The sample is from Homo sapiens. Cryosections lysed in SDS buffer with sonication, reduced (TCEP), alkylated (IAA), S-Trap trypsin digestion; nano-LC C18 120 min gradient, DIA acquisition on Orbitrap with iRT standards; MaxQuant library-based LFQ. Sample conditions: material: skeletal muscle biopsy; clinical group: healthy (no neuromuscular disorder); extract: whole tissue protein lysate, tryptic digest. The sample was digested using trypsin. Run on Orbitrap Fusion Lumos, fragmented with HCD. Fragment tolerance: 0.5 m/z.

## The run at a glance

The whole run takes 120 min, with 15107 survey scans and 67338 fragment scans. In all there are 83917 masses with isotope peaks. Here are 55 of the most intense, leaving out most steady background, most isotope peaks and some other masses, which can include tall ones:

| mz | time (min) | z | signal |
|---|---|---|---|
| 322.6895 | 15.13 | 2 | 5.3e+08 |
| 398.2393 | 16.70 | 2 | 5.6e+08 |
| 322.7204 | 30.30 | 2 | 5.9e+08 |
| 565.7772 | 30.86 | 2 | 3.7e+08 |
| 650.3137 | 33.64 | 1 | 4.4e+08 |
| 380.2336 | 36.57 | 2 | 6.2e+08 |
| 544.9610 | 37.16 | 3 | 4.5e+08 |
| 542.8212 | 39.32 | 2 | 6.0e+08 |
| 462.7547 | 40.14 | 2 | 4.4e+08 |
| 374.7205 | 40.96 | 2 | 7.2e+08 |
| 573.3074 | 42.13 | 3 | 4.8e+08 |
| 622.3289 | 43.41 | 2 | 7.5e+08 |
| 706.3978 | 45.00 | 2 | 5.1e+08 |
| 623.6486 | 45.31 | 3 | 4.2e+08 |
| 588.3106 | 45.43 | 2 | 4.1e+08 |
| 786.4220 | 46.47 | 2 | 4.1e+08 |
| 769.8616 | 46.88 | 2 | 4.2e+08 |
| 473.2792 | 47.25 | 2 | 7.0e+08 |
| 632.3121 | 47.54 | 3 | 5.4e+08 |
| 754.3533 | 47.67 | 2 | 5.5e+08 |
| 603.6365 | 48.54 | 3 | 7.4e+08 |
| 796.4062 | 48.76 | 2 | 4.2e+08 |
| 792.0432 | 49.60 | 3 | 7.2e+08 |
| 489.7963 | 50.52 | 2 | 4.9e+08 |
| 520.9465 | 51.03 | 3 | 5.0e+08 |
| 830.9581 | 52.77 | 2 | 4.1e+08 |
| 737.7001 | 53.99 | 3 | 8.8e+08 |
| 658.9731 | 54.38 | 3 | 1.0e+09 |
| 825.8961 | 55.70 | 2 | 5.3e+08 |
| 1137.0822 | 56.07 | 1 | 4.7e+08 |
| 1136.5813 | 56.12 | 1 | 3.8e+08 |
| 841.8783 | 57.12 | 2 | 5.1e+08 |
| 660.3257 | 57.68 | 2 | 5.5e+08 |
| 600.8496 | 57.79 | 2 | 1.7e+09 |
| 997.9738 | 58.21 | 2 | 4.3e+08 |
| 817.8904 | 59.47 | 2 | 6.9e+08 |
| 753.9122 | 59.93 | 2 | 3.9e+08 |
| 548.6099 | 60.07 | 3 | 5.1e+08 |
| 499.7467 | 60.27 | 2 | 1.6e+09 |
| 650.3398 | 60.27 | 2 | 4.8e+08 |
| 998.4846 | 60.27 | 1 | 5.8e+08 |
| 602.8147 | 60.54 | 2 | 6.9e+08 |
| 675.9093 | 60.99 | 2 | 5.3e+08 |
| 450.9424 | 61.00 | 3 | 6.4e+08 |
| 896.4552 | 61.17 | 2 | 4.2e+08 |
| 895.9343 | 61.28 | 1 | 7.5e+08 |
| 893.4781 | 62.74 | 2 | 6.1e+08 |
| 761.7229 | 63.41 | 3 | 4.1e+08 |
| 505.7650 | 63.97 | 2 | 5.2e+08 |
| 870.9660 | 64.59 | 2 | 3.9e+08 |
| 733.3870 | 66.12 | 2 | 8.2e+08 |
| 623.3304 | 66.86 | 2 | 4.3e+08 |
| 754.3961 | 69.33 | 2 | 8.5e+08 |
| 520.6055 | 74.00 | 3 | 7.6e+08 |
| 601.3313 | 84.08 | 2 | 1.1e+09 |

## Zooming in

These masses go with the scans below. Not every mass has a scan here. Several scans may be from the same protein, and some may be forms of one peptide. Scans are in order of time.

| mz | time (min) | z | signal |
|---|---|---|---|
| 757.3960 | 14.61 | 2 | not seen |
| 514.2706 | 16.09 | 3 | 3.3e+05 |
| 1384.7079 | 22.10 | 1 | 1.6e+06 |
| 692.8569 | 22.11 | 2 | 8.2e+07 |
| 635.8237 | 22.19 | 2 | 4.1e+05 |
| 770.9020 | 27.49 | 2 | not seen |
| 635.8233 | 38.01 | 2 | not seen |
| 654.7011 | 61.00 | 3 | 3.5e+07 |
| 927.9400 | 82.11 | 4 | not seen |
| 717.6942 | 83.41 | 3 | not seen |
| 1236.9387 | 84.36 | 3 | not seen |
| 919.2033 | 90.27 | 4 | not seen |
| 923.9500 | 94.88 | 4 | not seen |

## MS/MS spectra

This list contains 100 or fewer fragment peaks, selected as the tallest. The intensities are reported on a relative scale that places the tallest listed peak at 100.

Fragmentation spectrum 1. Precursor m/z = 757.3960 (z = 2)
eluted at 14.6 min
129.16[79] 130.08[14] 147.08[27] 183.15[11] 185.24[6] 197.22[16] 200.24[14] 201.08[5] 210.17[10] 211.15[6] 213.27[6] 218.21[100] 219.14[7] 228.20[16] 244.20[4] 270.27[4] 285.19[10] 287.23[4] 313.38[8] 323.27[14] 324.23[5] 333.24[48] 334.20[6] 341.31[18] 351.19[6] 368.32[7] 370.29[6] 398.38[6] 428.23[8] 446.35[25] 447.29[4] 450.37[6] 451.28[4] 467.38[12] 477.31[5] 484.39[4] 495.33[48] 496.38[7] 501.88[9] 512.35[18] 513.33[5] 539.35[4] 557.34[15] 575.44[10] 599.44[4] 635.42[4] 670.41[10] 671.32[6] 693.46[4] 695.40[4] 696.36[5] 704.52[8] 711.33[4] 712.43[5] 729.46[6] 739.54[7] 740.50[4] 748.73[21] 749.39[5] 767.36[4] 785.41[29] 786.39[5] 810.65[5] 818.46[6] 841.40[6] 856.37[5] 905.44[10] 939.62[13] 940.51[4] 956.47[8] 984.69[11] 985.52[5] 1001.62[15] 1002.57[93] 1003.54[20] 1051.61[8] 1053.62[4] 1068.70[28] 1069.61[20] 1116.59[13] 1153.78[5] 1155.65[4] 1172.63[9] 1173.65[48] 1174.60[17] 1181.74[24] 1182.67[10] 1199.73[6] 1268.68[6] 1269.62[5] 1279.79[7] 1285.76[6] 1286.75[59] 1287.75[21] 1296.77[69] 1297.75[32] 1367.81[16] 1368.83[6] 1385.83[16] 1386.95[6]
Fragment assignments: y1 +K 147.08; y2 +A 218.21; y3 +N[Deamidated] 333.24; y4 +L 446.35; y5 +E 575.44; y6 +E 704.52; y7 +N 818.46; y8 +S 905.44; y9 +P 1002.57; y9++ 501.88; y10 +N 1116.59; y11 +G 1173.65; y12 +L 1286.75; y13 +V 1385.83; y13++ 693.46; b2 +KV 228.20; b3 +L 341.31; b4 +G 398.38; b5 +N 512.35; b7 +PS 696.36; b8 +N 810.65; b9 +E 939.62; b10 +E 1068.70; b11 +L 1181.74; b12 +N[Deamidated] 1296.77; b13 +A 1367.81; y1-H2O 129.16; y5-H2O 557.34; y11-H2O 1155.65; b2-H2O 210.17; b3-H2O 323.27; b5-NH3 495.33; b10-NH3 1051.61; b12-NH3 1279.79; a3 313.38; a4 370.29; a5 484.39; a2 or y2-H2O 200.24; parent-H2O++ 748.73; y4 13C 447.29; b5-NH3 13C 496.38; b5 13C 513.33; b9 13C 940.51; y9 13C 1003.54; b10 13C 1069.61; y11 13C 1174.60; b11 13C 1182.67; y12 13C 1287.75; b12 13C 1297.75; y13 13C 1386.95
Putative peptide: KVLGNPSNEELN[Deamidated]AK (very high)
From: Myosin light chain 1/3, skeletal muscle isoform (MYL1, P05976)

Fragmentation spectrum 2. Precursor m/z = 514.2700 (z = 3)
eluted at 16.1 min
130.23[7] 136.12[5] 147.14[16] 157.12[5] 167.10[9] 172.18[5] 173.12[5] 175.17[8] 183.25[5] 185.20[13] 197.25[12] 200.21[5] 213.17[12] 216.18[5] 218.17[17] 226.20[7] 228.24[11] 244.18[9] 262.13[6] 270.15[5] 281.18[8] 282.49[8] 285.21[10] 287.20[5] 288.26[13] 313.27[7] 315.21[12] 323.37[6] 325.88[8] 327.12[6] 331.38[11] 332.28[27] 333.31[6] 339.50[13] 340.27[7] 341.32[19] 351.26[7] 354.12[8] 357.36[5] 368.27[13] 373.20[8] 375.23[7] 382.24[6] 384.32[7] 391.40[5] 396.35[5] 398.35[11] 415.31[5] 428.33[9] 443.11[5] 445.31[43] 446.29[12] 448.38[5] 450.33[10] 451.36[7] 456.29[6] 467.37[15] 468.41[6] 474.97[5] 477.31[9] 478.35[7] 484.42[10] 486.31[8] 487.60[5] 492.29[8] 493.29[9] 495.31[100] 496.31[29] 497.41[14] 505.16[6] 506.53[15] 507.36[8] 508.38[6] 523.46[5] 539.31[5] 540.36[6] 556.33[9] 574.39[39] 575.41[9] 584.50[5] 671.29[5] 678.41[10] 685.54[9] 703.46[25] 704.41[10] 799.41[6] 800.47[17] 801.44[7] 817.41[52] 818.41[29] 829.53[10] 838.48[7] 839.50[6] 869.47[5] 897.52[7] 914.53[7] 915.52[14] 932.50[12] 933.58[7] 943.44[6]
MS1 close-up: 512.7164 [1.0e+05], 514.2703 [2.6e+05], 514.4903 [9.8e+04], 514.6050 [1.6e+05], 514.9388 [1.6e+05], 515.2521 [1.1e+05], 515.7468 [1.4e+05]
Relative to scan 1, this peptide measures about 27.01 Da heavier. Shared peaks include scan 1's b2, b3, b4, y1 and y2. Shifted by that mass: scan 1's y8 to 932.50.
Fragment assignments: y1 +K 147.14; y2 +A 218.17; y3 +N 332.28; y4 +L 445.31; y5 +E 574.39; y6 +E 703.46; y7 +N 817.41; y8 +S[Formyl] 932.50; b2 +KV 228.24; b3 +L 341.32; b4 +G 398.35; b8 838.48; y3-NH3 315.21; y4-NH3 428.33; y5-H2O 556.33; y7-NH3 800.47; b5-NH3 495.31; a3 313.27; b9++ or a5 484.42; y4 13C 446.29; b5-NH3 13C 496.31; y5 13C 575.41; y6 13C 704.41; y7-NH3 13C 801.44; y7 13C 818.41; y8 13C 933.58
Putative peptide: KVLGNPS[Formyl]NEELNAK (low); else [Formyl]-KVLGNPSNEELNAK (very low)
From: Myosin light chain 1/3, skeletal muscle isoform (MYL1, P05976), if the peptide is right

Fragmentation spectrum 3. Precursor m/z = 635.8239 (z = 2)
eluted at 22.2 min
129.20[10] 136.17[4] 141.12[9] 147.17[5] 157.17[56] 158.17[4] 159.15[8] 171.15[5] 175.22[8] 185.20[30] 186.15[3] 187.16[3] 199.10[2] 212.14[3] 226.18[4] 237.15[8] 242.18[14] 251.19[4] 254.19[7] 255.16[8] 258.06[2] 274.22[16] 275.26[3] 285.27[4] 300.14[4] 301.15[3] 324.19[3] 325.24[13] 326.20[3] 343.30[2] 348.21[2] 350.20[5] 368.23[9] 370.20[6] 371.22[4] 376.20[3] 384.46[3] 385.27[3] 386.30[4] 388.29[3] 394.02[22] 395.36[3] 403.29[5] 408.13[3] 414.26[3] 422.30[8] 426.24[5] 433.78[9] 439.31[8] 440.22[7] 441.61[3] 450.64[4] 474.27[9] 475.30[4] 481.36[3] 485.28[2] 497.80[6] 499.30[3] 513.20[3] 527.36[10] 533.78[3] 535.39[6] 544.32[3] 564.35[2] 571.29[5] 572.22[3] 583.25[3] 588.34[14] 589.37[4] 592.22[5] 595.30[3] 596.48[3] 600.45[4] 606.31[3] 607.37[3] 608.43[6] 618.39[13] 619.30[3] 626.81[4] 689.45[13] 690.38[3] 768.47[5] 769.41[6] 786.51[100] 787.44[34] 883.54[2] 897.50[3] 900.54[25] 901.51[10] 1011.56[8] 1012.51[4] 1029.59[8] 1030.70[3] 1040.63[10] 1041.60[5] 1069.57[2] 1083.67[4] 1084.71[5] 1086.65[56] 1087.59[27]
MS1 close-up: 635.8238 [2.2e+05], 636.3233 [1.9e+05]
Fragment assignments: y1 +R 175.22; y2 +V 274.22; y3 +E 403.29; y4 +A 474.27; y5 +N 588.34; y6 +T 689.45; y7 +P 786.51; y7++ 394.02; y8 +N 900.54; y9 +T[Formyl] 1029.59; y10 +G 1086.65; b2 +AL 185.20; b3 +G 242.18; b5 +T[Formyl]N 485.28; y3-NH3 386.30; y7-H2O 768.47; y9-H2O 1011.56; y10-NH3 1069.57; b6-H2O 564.35; a2 157.17; a4 343.30; y4 13C 475.30; y5 13C 589.37; y6 13C 690.38; y7 13C 787.44; y8 13C 901.51; y9 13C 1030.70; y10 13C 1087.59
Putative peptide: ALGT[Formyl]NPTNAEVR (high)
From: Myosin light chain 1/3, skeletal muscle isoform (MYL1, P05976)

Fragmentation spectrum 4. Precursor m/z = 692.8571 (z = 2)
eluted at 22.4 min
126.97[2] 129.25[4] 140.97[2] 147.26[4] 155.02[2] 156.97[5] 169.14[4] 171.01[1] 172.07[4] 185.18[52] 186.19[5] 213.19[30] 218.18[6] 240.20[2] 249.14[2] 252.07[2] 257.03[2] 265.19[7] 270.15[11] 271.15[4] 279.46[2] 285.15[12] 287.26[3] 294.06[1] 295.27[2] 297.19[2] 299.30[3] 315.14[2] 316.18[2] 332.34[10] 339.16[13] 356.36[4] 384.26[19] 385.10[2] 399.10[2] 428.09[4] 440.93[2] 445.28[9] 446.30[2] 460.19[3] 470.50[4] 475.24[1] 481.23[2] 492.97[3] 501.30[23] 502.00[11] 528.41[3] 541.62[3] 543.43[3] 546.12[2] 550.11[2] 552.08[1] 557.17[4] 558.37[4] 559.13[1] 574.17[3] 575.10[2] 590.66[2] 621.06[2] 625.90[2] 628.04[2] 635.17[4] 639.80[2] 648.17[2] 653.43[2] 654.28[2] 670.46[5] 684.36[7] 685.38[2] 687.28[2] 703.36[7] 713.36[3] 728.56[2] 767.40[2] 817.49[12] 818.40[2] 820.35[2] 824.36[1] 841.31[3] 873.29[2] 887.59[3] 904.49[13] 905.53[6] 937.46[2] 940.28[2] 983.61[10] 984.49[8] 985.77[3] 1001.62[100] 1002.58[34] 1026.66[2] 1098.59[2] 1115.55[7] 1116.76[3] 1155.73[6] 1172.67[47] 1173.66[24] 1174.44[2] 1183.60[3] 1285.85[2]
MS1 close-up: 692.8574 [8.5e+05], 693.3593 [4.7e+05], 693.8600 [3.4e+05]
Fragment assignments: y1 +K 147.26; y2 +A 218.18; y3 +N 332.34; y4 +L 445.28; y6 +EE 703.36; y7 +N 817.49; y8 +S 904.49; y9 +P 1001.62; y9++ 501.30; y10 +N 1115.55; y11 +G 1172.67; b2 +VL 213.19; b3 +G 270.15; b4 +N 384.26; y3-NH3 315.14; y9-H2O 983.61; y10-NH3 1098.59; a2 185.18; b4 13C 385.10; y4 13C 446.30; y7 13C 818.40; y8 13C 905.53; y9 13C 1002.58; y11 13C 1173.66
Putative peptide: VLGNPSNEELNAK (very high)
From: Myosin light chain 1/3, skeletal muscle isoform (MYL1, P05976)

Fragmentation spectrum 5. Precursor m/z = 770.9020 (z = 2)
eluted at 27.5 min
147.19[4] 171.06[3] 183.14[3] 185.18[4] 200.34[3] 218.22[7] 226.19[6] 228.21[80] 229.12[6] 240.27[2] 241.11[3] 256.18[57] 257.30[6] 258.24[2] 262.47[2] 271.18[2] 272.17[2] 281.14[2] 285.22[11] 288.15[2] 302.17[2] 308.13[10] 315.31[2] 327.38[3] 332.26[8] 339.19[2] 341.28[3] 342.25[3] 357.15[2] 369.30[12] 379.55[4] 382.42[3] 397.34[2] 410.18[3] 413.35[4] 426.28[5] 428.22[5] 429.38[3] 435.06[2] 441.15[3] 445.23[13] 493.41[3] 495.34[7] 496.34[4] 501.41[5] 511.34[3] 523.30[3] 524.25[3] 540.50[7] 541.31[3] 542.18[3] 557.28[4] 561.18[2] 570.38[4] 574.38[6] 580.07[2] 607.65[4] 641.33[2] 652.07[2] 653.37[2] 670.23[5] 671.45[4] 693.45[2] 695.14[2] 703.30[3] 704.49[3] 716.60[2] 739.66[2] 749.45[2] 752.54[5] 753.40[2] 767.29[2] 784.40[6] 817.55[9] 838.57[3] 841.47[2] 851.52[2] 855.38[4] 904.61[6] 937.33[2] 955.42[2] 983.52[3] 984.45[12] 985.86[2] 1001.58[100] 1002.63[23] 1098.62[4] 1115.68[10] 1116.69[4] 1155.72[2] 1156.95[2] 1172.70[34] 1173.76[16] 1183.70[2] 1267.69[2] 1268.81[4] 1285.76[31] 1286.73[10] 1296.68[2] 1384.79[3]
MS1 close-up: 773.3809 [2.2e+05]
Against scan 4, this peptide measures about 156.09 Da heavier. The peaks in common include scan 4's y2, y3, y4, y7, y8, y9, y10 and y11. Moved by the same mass: scan 4's b2 to 369.30 (b3 here), b3 to 426.28 (b4 here), b4 to 540.50 (b5 here).
Fragment assignments: y1 +K 147.19; y2 +A 218.22; y3 +N 332.26; y4 +L 445.23; y5 +E 574.38; y7 +NE 817.55; y8 +S 904.61; y9 +P 1001.58; y10 +N 1115.68; y11 +G 1172.70; y12 +L 1285.76; y13 +V 1384.79; b2 +K[Formyl]V 256.18; b3 +L 369.30; b4 +G 426.28; b5 +N 540.50; b8 +PSN 838.57; y3-NH3 315.31; y9-H2O 983.52; y9-NH3 984.45; y10-NH3 1098.62; y12-H2O 1267.69; b5-NH3 523.30; a2 228.21; a3 341.28; y9 13C 1002.63; y10 13C 1116.69; y11 13C 1173.76; y12 13C 1286.73
Putative peptide: K[Formyl]VLGNPSNEELNAK (moderate); else [Formyl]-KVLGNPSNEELNAK (very low)
From: Myosin light chain 1/3, skeletal muscle isoform (MYL1, P05976)

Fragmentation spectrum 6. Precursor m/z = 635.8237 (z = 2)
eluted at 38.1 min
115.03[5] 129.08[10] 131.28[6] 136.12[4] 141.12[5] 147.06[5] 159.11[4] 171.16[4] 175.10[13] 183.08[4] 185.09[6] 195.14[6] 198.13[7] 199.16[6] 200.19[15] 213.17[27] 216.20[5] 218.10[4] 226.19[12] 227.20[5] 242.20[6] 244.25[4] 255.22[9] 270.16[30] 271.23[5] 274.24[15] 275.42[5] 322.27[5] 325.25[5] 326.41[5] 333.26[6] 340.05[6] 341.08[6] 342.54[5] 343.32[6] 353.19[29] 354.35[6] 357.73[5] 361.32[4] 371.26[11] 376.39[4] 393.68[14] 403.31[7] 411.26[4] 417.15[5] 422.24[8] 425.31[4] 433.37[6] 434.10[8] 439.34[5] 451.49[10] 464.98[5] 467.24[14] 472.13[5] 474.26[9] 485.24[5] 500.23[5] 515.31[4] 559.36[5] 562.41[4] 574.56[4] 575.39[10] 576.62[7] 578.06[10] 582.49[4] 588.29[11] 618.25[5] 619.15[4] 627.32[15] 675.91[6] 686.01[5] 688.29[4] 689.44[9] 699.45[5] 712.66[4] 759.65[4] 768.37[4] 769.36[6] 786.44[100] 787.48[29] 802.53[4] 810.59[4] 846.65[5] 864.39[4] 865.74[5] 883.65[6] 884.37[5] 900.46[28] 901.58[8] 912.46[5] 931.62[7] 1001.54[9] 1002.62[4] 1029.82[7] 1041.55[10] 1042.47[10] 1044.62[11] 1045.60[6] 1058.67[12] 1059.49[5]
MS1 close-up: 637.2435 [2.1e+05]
Same precursor as scan 3, but 16 min later. A modification may sit on another residue here, which would move the fragments between the two sites. Recurring here: that scan's y2, y3, y4, y5, y6, y7, y7++ and y8.
Fragment assignments: y1 +R 175.10; y2 +V 274.24; y3 +E 403.31; y4 +A 474.26; y5 +N 588.29; y6 +T 689.44; y7 +P 786.44; y7++ 393.68; y8 +N 900.46; y9 +T 1001.54; y10 +G 1058.67; b2 +[Formyl]-AL 213.17; b3 +G 270.16; b4 +T 371.26; b5 +N 485.24; y10-NH3 1041.55; b2-H2O 195.14; b4-H2O 353.19; b5-H2O 467.24; a2 185.09; a3 242.20; a4 343.32; b4-H2O 13C 354.35; y7 13C 787.48; y8 13C 901.58; y9 13C 1002.62; y10 13C 1059.49
Putative peptide: [Formyl]-ALGTNPTNAEVR (high)
From: Myosin light chain 1/3, skeletal muscle isoform (MYL1, P05976)

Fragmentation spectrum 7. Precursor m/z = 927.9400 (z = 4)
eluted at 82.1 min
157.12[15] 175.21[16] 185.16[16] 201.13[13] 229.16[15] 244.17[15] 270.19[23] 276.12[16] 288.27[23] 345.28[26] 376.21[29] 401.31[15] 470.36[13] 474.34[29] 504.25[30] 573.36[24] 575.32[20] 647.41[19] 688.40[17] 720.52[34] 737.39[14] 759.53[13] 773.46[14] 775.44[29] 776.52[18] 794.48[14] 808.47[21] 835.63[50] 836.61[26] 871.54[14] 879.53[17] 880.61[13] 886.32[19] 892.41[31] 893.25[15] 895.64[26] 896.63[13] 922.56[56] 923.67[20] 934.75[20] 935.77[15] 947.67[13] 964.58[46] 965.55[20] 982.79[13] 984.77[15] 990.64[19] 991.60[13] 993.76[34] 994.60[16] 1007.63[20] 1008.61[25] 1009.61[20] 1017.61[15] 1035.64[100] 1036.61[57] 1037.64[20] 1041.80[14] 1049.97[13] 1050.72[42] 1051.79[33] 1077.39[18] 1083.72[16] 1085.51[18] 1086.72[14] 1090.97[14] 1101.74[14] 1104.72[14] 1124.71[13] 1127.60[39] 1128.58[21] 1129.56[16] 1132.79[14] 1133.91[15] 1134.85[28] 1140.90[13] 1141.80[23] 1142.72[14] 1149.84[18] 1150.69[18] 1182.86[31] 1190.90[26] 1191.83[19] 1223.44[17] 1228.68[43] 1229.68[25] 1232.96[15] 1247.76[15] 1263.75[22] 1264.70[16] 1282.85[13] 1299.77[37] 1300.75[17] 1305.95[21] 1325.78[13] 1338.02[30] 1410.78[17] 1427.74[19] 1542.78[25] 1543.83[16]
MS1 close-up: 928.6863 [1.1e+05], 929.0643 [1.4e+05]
Fragment assignments: y1 +R 175.21; y2 +L 288.27; y3 +G 345.28; y4 +E 474.34; y5 +V 573.36; y6 +F 720.52; y7 +D 835.63; y8 +E 964.58; y9 +Y 1127.60; y10 +T 1228.68; y11 +A 1299.77; y12 +Q 1427.74; y13 +D 1542.78; y17++ 993.76; y19++ +AI 1085.51; y23++ 1338.02; y23+++ 892.41; b5 647.41; b6 +Q 775.44; b7 +F 922.56; b8 +L 1035.64; b10 +PM 1263.75; b11 +M[Oxidation] 1410.78; b8-H2O 1017.61; b22-H2O++ 1282.85; a8 1007.63; a9 1104.72; b19-H2O++ or b9 1132.79; b6 13C 776.52; y7 13C 836.61; b7 13C 923.67; y8 13C 965.55; b8 13C 1036.61; y9 13C 1128.58; y10 13C 1229.68; b10 13C 1264.70; y11 13C 1300.75; y13 13C 1543.83
Putative peptide: KIEFEQFLPMM[Oxidation]Q[Deamidated]AISNNKDQATYEDFVEGLR (low); else KIEFEQFLPMM[Oxidation]QAISNN[Deamidated]KDQATYEDFVEGLR (very low); else KIEFEQFLPMM[Oxidation]QAISN[Deamidated]NKDQATYEDFVEGLR (very low); else KIEFEQFLPMM[Oxidation]QAISNNKDQ[Deamidated]ATYEDFVEGLR (very low)
From: Myosin light chain 1/3, skeletal muscle isoform (MYL1, P05976), if the peptide is right

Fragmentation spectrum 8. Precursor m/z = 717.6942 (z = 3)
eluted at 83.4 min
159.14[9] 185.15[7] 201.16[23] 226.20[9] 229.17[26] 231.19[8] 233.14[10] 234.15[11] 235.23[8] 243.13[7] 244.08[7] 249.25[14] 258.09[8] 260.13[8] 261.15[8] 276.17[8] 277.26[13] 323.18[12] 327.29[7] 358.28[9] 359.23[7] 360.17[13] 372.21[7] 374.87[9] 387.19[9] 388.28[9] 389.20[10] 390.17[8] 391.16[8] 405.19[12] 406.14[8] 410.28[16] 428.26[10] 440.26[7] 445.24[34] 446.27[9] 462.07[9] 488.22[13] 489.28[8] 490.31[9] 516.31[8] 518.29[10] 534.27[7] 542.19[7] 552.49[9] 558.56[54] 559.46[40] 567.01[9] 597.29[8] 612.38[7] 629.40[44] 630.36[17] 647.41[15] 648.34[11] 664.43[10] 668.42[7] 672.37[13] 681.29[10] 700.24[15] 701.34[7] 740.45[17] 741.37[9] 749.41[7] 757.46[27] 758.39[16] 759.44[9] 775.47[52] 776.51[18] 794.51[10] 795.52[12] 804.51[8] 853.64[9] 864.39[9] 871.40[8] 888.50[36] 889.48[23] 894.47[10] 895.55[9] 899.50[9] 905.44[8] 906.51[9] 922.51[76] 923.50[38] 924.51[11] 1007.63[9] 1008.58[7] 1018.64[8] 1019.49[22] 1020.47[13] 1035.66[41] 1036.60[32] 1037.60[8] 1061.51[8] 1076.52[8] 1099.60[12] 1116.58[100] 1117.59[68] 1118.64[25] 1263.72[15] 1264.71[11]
Fragment assignments: no assignments
Putative peptide: no peptide assigned

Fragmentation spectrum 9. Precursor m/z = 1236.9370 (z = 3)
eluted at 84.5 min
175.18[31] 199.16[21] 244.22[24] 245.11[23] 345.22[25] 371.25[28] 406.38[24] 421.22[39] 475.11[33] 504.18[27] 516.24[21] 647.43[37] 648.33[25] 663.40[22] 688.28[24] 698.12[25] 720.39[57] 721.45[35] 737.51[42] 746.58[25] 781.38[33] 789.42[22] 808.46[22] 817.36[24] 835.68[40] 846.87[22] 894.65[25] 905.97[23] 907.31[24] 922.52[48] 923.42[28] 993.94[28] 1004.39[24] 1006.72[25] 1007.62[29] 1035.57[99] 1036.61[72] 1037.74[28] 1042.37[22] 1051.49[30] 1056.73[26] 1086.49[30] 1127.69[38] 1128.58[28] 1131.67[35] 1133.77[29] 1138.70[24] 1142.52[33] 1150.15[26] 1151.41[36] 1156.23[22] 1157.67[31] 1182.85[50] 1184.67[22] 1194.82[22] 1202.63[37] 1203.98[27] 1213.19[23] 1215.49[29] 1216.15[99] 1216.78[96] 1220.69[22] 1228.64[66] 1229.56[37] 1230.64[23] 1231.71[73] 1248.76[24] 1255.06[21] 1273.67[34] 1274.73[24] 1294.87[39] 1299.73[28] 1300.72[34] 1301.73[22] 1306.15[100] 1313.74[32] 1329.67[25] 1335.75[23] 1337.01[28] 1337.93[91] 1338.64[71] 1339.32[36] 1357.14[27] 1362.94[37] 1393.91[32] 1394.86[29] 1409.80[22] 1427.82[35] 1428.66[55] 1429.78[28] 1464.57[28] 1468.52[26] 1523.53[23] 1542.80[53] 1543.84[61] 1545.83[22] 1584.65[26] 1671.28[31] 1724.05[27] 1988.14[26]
Fragment assignments: y1 +R 175.18; y3 +GL 345.22; y6 +FVE 720.39; y7 +D 835.68; y9 +YE 1127.69; y10 +T 1228.64; y11 +A 1299.73; y12 +Q 1427.82; y13 +D 1542.80; y17++ 993.94; y21++ 1215.49; y23++ +PM[Oxidation] 1337.01; y24++ +L 1393.91; y29+++ 1156.23; b3 +KIE 371.25; b5 +FE 647.43; b7 +QF 922.52; b8 +L 1035.57; y12-H2O 1409.80; a8 1007.62; b7 13C 923.42; b8 13C 1036.61; y9 13C 1128.58; y10 13C 1229.56; y13 13C 1543.84
Putative peptide: KIEFEQFLPM[Oxidation]MQAISNNKDQATYEDFVEGLR picked at isotope +1 (low); else KIEFEQFLPM[Oxidation]MQAISNNKDQ[Deamidated]ATYEDFVEGLR (very low); else KIEFEQFLPM[Oxidation]MQAISN[Deamidated]NKDQATYEDFVEGLR (very low); else KIEFEQFLPM[Oxidation]MQAISNN[Deamidated]KDQATYEDFVEGLR (very low)
From: Myosin light chain 1/3, skeletal muscle isoform (MYL1, P05976), if the peptide is right

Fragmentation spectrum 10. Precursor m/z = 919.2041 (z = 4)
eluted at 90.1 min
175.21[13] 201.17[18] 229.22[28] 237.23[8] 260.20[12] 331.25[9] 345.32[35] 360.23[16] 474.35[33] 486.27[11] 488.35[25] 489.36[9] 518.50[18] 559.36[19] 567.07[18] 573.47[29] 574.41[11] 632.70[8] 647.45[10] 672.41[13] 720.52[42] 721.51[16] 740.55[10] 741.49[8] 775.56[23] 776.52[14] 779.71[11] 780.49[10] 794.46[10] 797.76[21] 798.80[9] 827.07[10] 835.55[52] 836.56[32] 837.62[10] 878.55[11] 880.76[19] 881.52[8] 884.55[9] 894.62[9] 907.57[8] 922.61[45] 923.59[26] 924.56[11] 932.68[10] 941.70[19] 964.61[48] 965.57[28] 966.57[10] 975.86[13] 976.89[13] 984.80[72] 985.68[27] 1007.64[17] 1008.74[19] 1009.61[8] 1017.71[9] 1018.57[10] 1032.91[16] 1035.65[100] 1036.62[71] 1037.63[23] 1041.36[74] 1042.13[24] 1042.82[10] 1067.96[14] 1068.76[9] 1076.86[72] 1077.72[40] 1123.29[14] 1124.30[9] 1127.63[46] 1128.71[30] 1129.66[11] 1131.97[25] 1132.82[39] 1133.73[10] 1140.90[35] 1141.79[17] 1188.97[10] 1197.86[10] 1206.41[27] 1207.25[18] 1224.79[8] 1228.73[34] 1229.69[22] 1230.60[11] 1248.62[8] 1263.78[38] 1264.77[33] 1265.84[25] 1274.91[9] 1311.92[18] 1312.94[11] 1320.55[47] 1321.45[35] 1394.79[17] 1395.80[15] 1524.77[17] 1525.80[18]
Fragment assignments: y1 +R 175.21; y3 +GL 345.32; y4 +E 474.35; y5 +V 573.47; y6 +F 720.52; y7 +D 835.55; y8 +E 964.61; y9 +Y 1127.63; y10 +T 1228.73; y13 +D[Dehydrated]QA 1524.77; y14++ +K 827.07; y17++ +SNN 984.80; y18++ +I 1041.36; y19++ +A 1076.86; y20++ +Q 1140.90; y21++ +M 1206.41; y23++ +PM 1320.55; b5 647.45; b6 +Q 775.56; b7 +F 922.61; b8 +L 1035.65; b9 +P 1132.82; b9++ 567.07; b10 +M 1263.78; b10++ 632.70; b11 +M 1394.79; b13++ +QA 797.76; a7 894.62; a8 1007.64; b4 or b8++ 518.50; y5 13C 574.41; y6 13C 721.51; b6 13C 776.52; y7 13C 836.56; b7 13C 923.59; y8 13C 965.57; b8 13C 1036.62; y9 13C 1128.71; b9 13C 1133.73; y10 13C 1229.69; b10 13C 1264.77; b11 13C 1395.80; y13 13C 1525.80
Putative peptide: KIEFEQFLPMMQAISNNKD[Dehydrated]QATYEDFVEGLR (moderate); else KIEFEQFLPMMQAISNNKDQAT[Dehydrated]YEDFVEGLR (very low); else KIEFEQFLPMMQAIS[Dehydrated]NNKDQATYEDFVEGLR (very low)
From: Myosin light chain 1/3, skeletal muscle isoform (MYL1, P05976)

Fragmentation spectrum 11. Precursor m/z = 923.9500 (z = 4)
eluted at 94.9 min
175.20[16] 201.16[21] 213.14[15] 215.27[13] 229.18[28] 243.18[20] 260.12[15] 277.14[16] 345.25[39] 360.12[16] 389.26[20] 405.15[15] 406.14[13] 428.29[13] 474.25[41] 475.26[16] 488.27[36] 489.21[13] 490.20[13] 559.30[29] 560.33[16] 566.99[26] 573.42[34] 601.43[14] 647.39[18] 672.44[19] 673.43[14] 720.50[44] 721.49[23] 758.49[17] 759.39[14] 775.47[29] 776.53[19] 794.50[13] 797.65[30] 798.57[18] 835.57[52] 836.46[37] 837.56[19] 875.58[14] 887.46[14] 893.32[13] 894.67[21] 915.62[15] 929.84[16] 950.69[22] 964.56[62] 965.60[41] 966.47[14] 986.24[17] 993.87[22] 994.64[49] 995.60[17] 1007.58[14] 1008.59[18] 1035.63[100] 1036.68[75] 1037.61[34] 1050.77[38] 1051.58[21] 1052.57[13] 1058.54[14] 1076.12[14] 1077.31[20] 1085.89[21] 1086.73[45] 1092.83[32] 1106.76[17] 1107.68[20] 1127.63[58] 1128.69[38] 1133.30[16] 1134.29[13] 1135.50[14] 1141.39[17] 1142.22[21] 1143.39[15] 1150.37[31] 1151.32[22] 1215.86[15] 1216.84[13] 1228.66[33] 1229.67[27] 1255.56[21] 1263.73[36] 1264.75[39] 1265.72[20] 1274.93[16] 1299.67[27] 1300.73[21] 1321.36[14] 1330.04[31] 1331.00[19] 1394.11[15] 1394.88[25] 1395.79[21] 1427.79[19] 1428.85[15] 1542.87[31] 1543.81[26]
Fragment assignments: y1 +R 175.20; y3 +GL 345.25; y4 +E 474.25; y5 +V 573.42; y6 +F 720.50; y7 +D 835.57; y8 +E 964.56; y9 +Y 1127.63; y10 +T 1228.66; y11 +A 1299.67; y13 +DQ[Deamidated] 1543.81; y16++ +NNK 950.69; y18++ +IS 1050.77; y20++ +QA 1150.37; y21++ +M 1215.86; y23++ +PM 1330.04; b5 647.39; b6 +Q 775.47; b8 +FL 1035.63; b9++ +P 566.99; b10 +M 1263.73; b11 +M 1394.88; b13++ +QA 797.65; b19++ 1133.30; b6-NH3 758.49; y4 13C 475.26; y6 13C 721.49; y8 13C 965.60; b8 13C 1036.68; y9 13C 1128.69; y10 13C 1229.67; y11 13C 1300.73; b11 13C 1395.79
Putative peptide: KIEFEQFLPMMQAISNNKDQ[Deamidated]ATYEDFVEGLR (low); else KIEFEQFLPMMQAISNN[Deamidated]KDQATYEDFVEGLR (very low); else KIEFEQFLPMMQAISN[Deamidated]NKDQATYEDFVEGLR (very low)
From: Myosin light chain 1/3, skeletal muscle isoform (MYL1, P05976)

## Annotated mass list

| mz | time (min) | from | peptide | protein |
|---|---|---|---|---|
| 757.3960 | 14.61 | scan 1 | KVLGNPSNEELN[Deamidated]AK | MYL1 |
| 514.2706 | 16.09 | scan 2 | KVLGNPS[Formyl]NEELNAK (uncertain) | MYL1, if the peptide is right |
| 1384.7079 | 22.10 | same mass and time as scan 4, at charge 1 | VLGNPSNEELNAK | MYL1 |
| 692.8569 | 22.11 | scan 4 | VLGNPSNEELNAK | MYL1 |
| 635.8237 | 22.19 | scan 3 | ALGT[Formyl]NPTNAEVR | MYL1 |
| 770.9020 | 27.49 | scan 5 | K[Formyl]VLGNPSNEELNAK (site uncertain) | MYL1 |
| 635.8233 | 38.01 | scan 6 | [Formyl]-ALGTNPTNAEVR | MYL1 |
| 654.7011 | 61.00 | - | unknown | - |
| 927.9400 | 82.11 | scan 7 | KIEFEQFLPMM[Oxidation]Q[Deamidated]AISNNKDQATYEDFVEGLR (only a guess) | MYL1, if the peptide is right |
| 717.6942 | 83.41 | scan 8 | unknown | - |
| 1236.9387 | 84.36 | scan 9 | KIEFEQFLPM[Oxidation]MQAISNNKDQATYEDFVEGLR picked at isotope +1 (only a guess) | MYL1, if the peptide is right |
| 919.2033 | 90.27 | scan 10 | KIEFEQFLPMMQAISNNKD[Dehydrated]QATYEDFVEGLR (site uncertain) | MYL1 |
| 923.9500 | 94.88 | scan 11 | KIEFEQFLPMMQAISNNKDQ[Deamidated]ATYEDFVEGLR (site uncertain) | MYL1 |

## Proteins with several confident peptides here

- Scans 1, 3, 4, 5, 6, 10 and 11: 4 peptides of Myosin light chain 1/3, skeletal muscle isoform (MYL1, P05976). These scans cover residues 81-137 of its 194 residues. Scans 2, 7 and 9 may belong here too.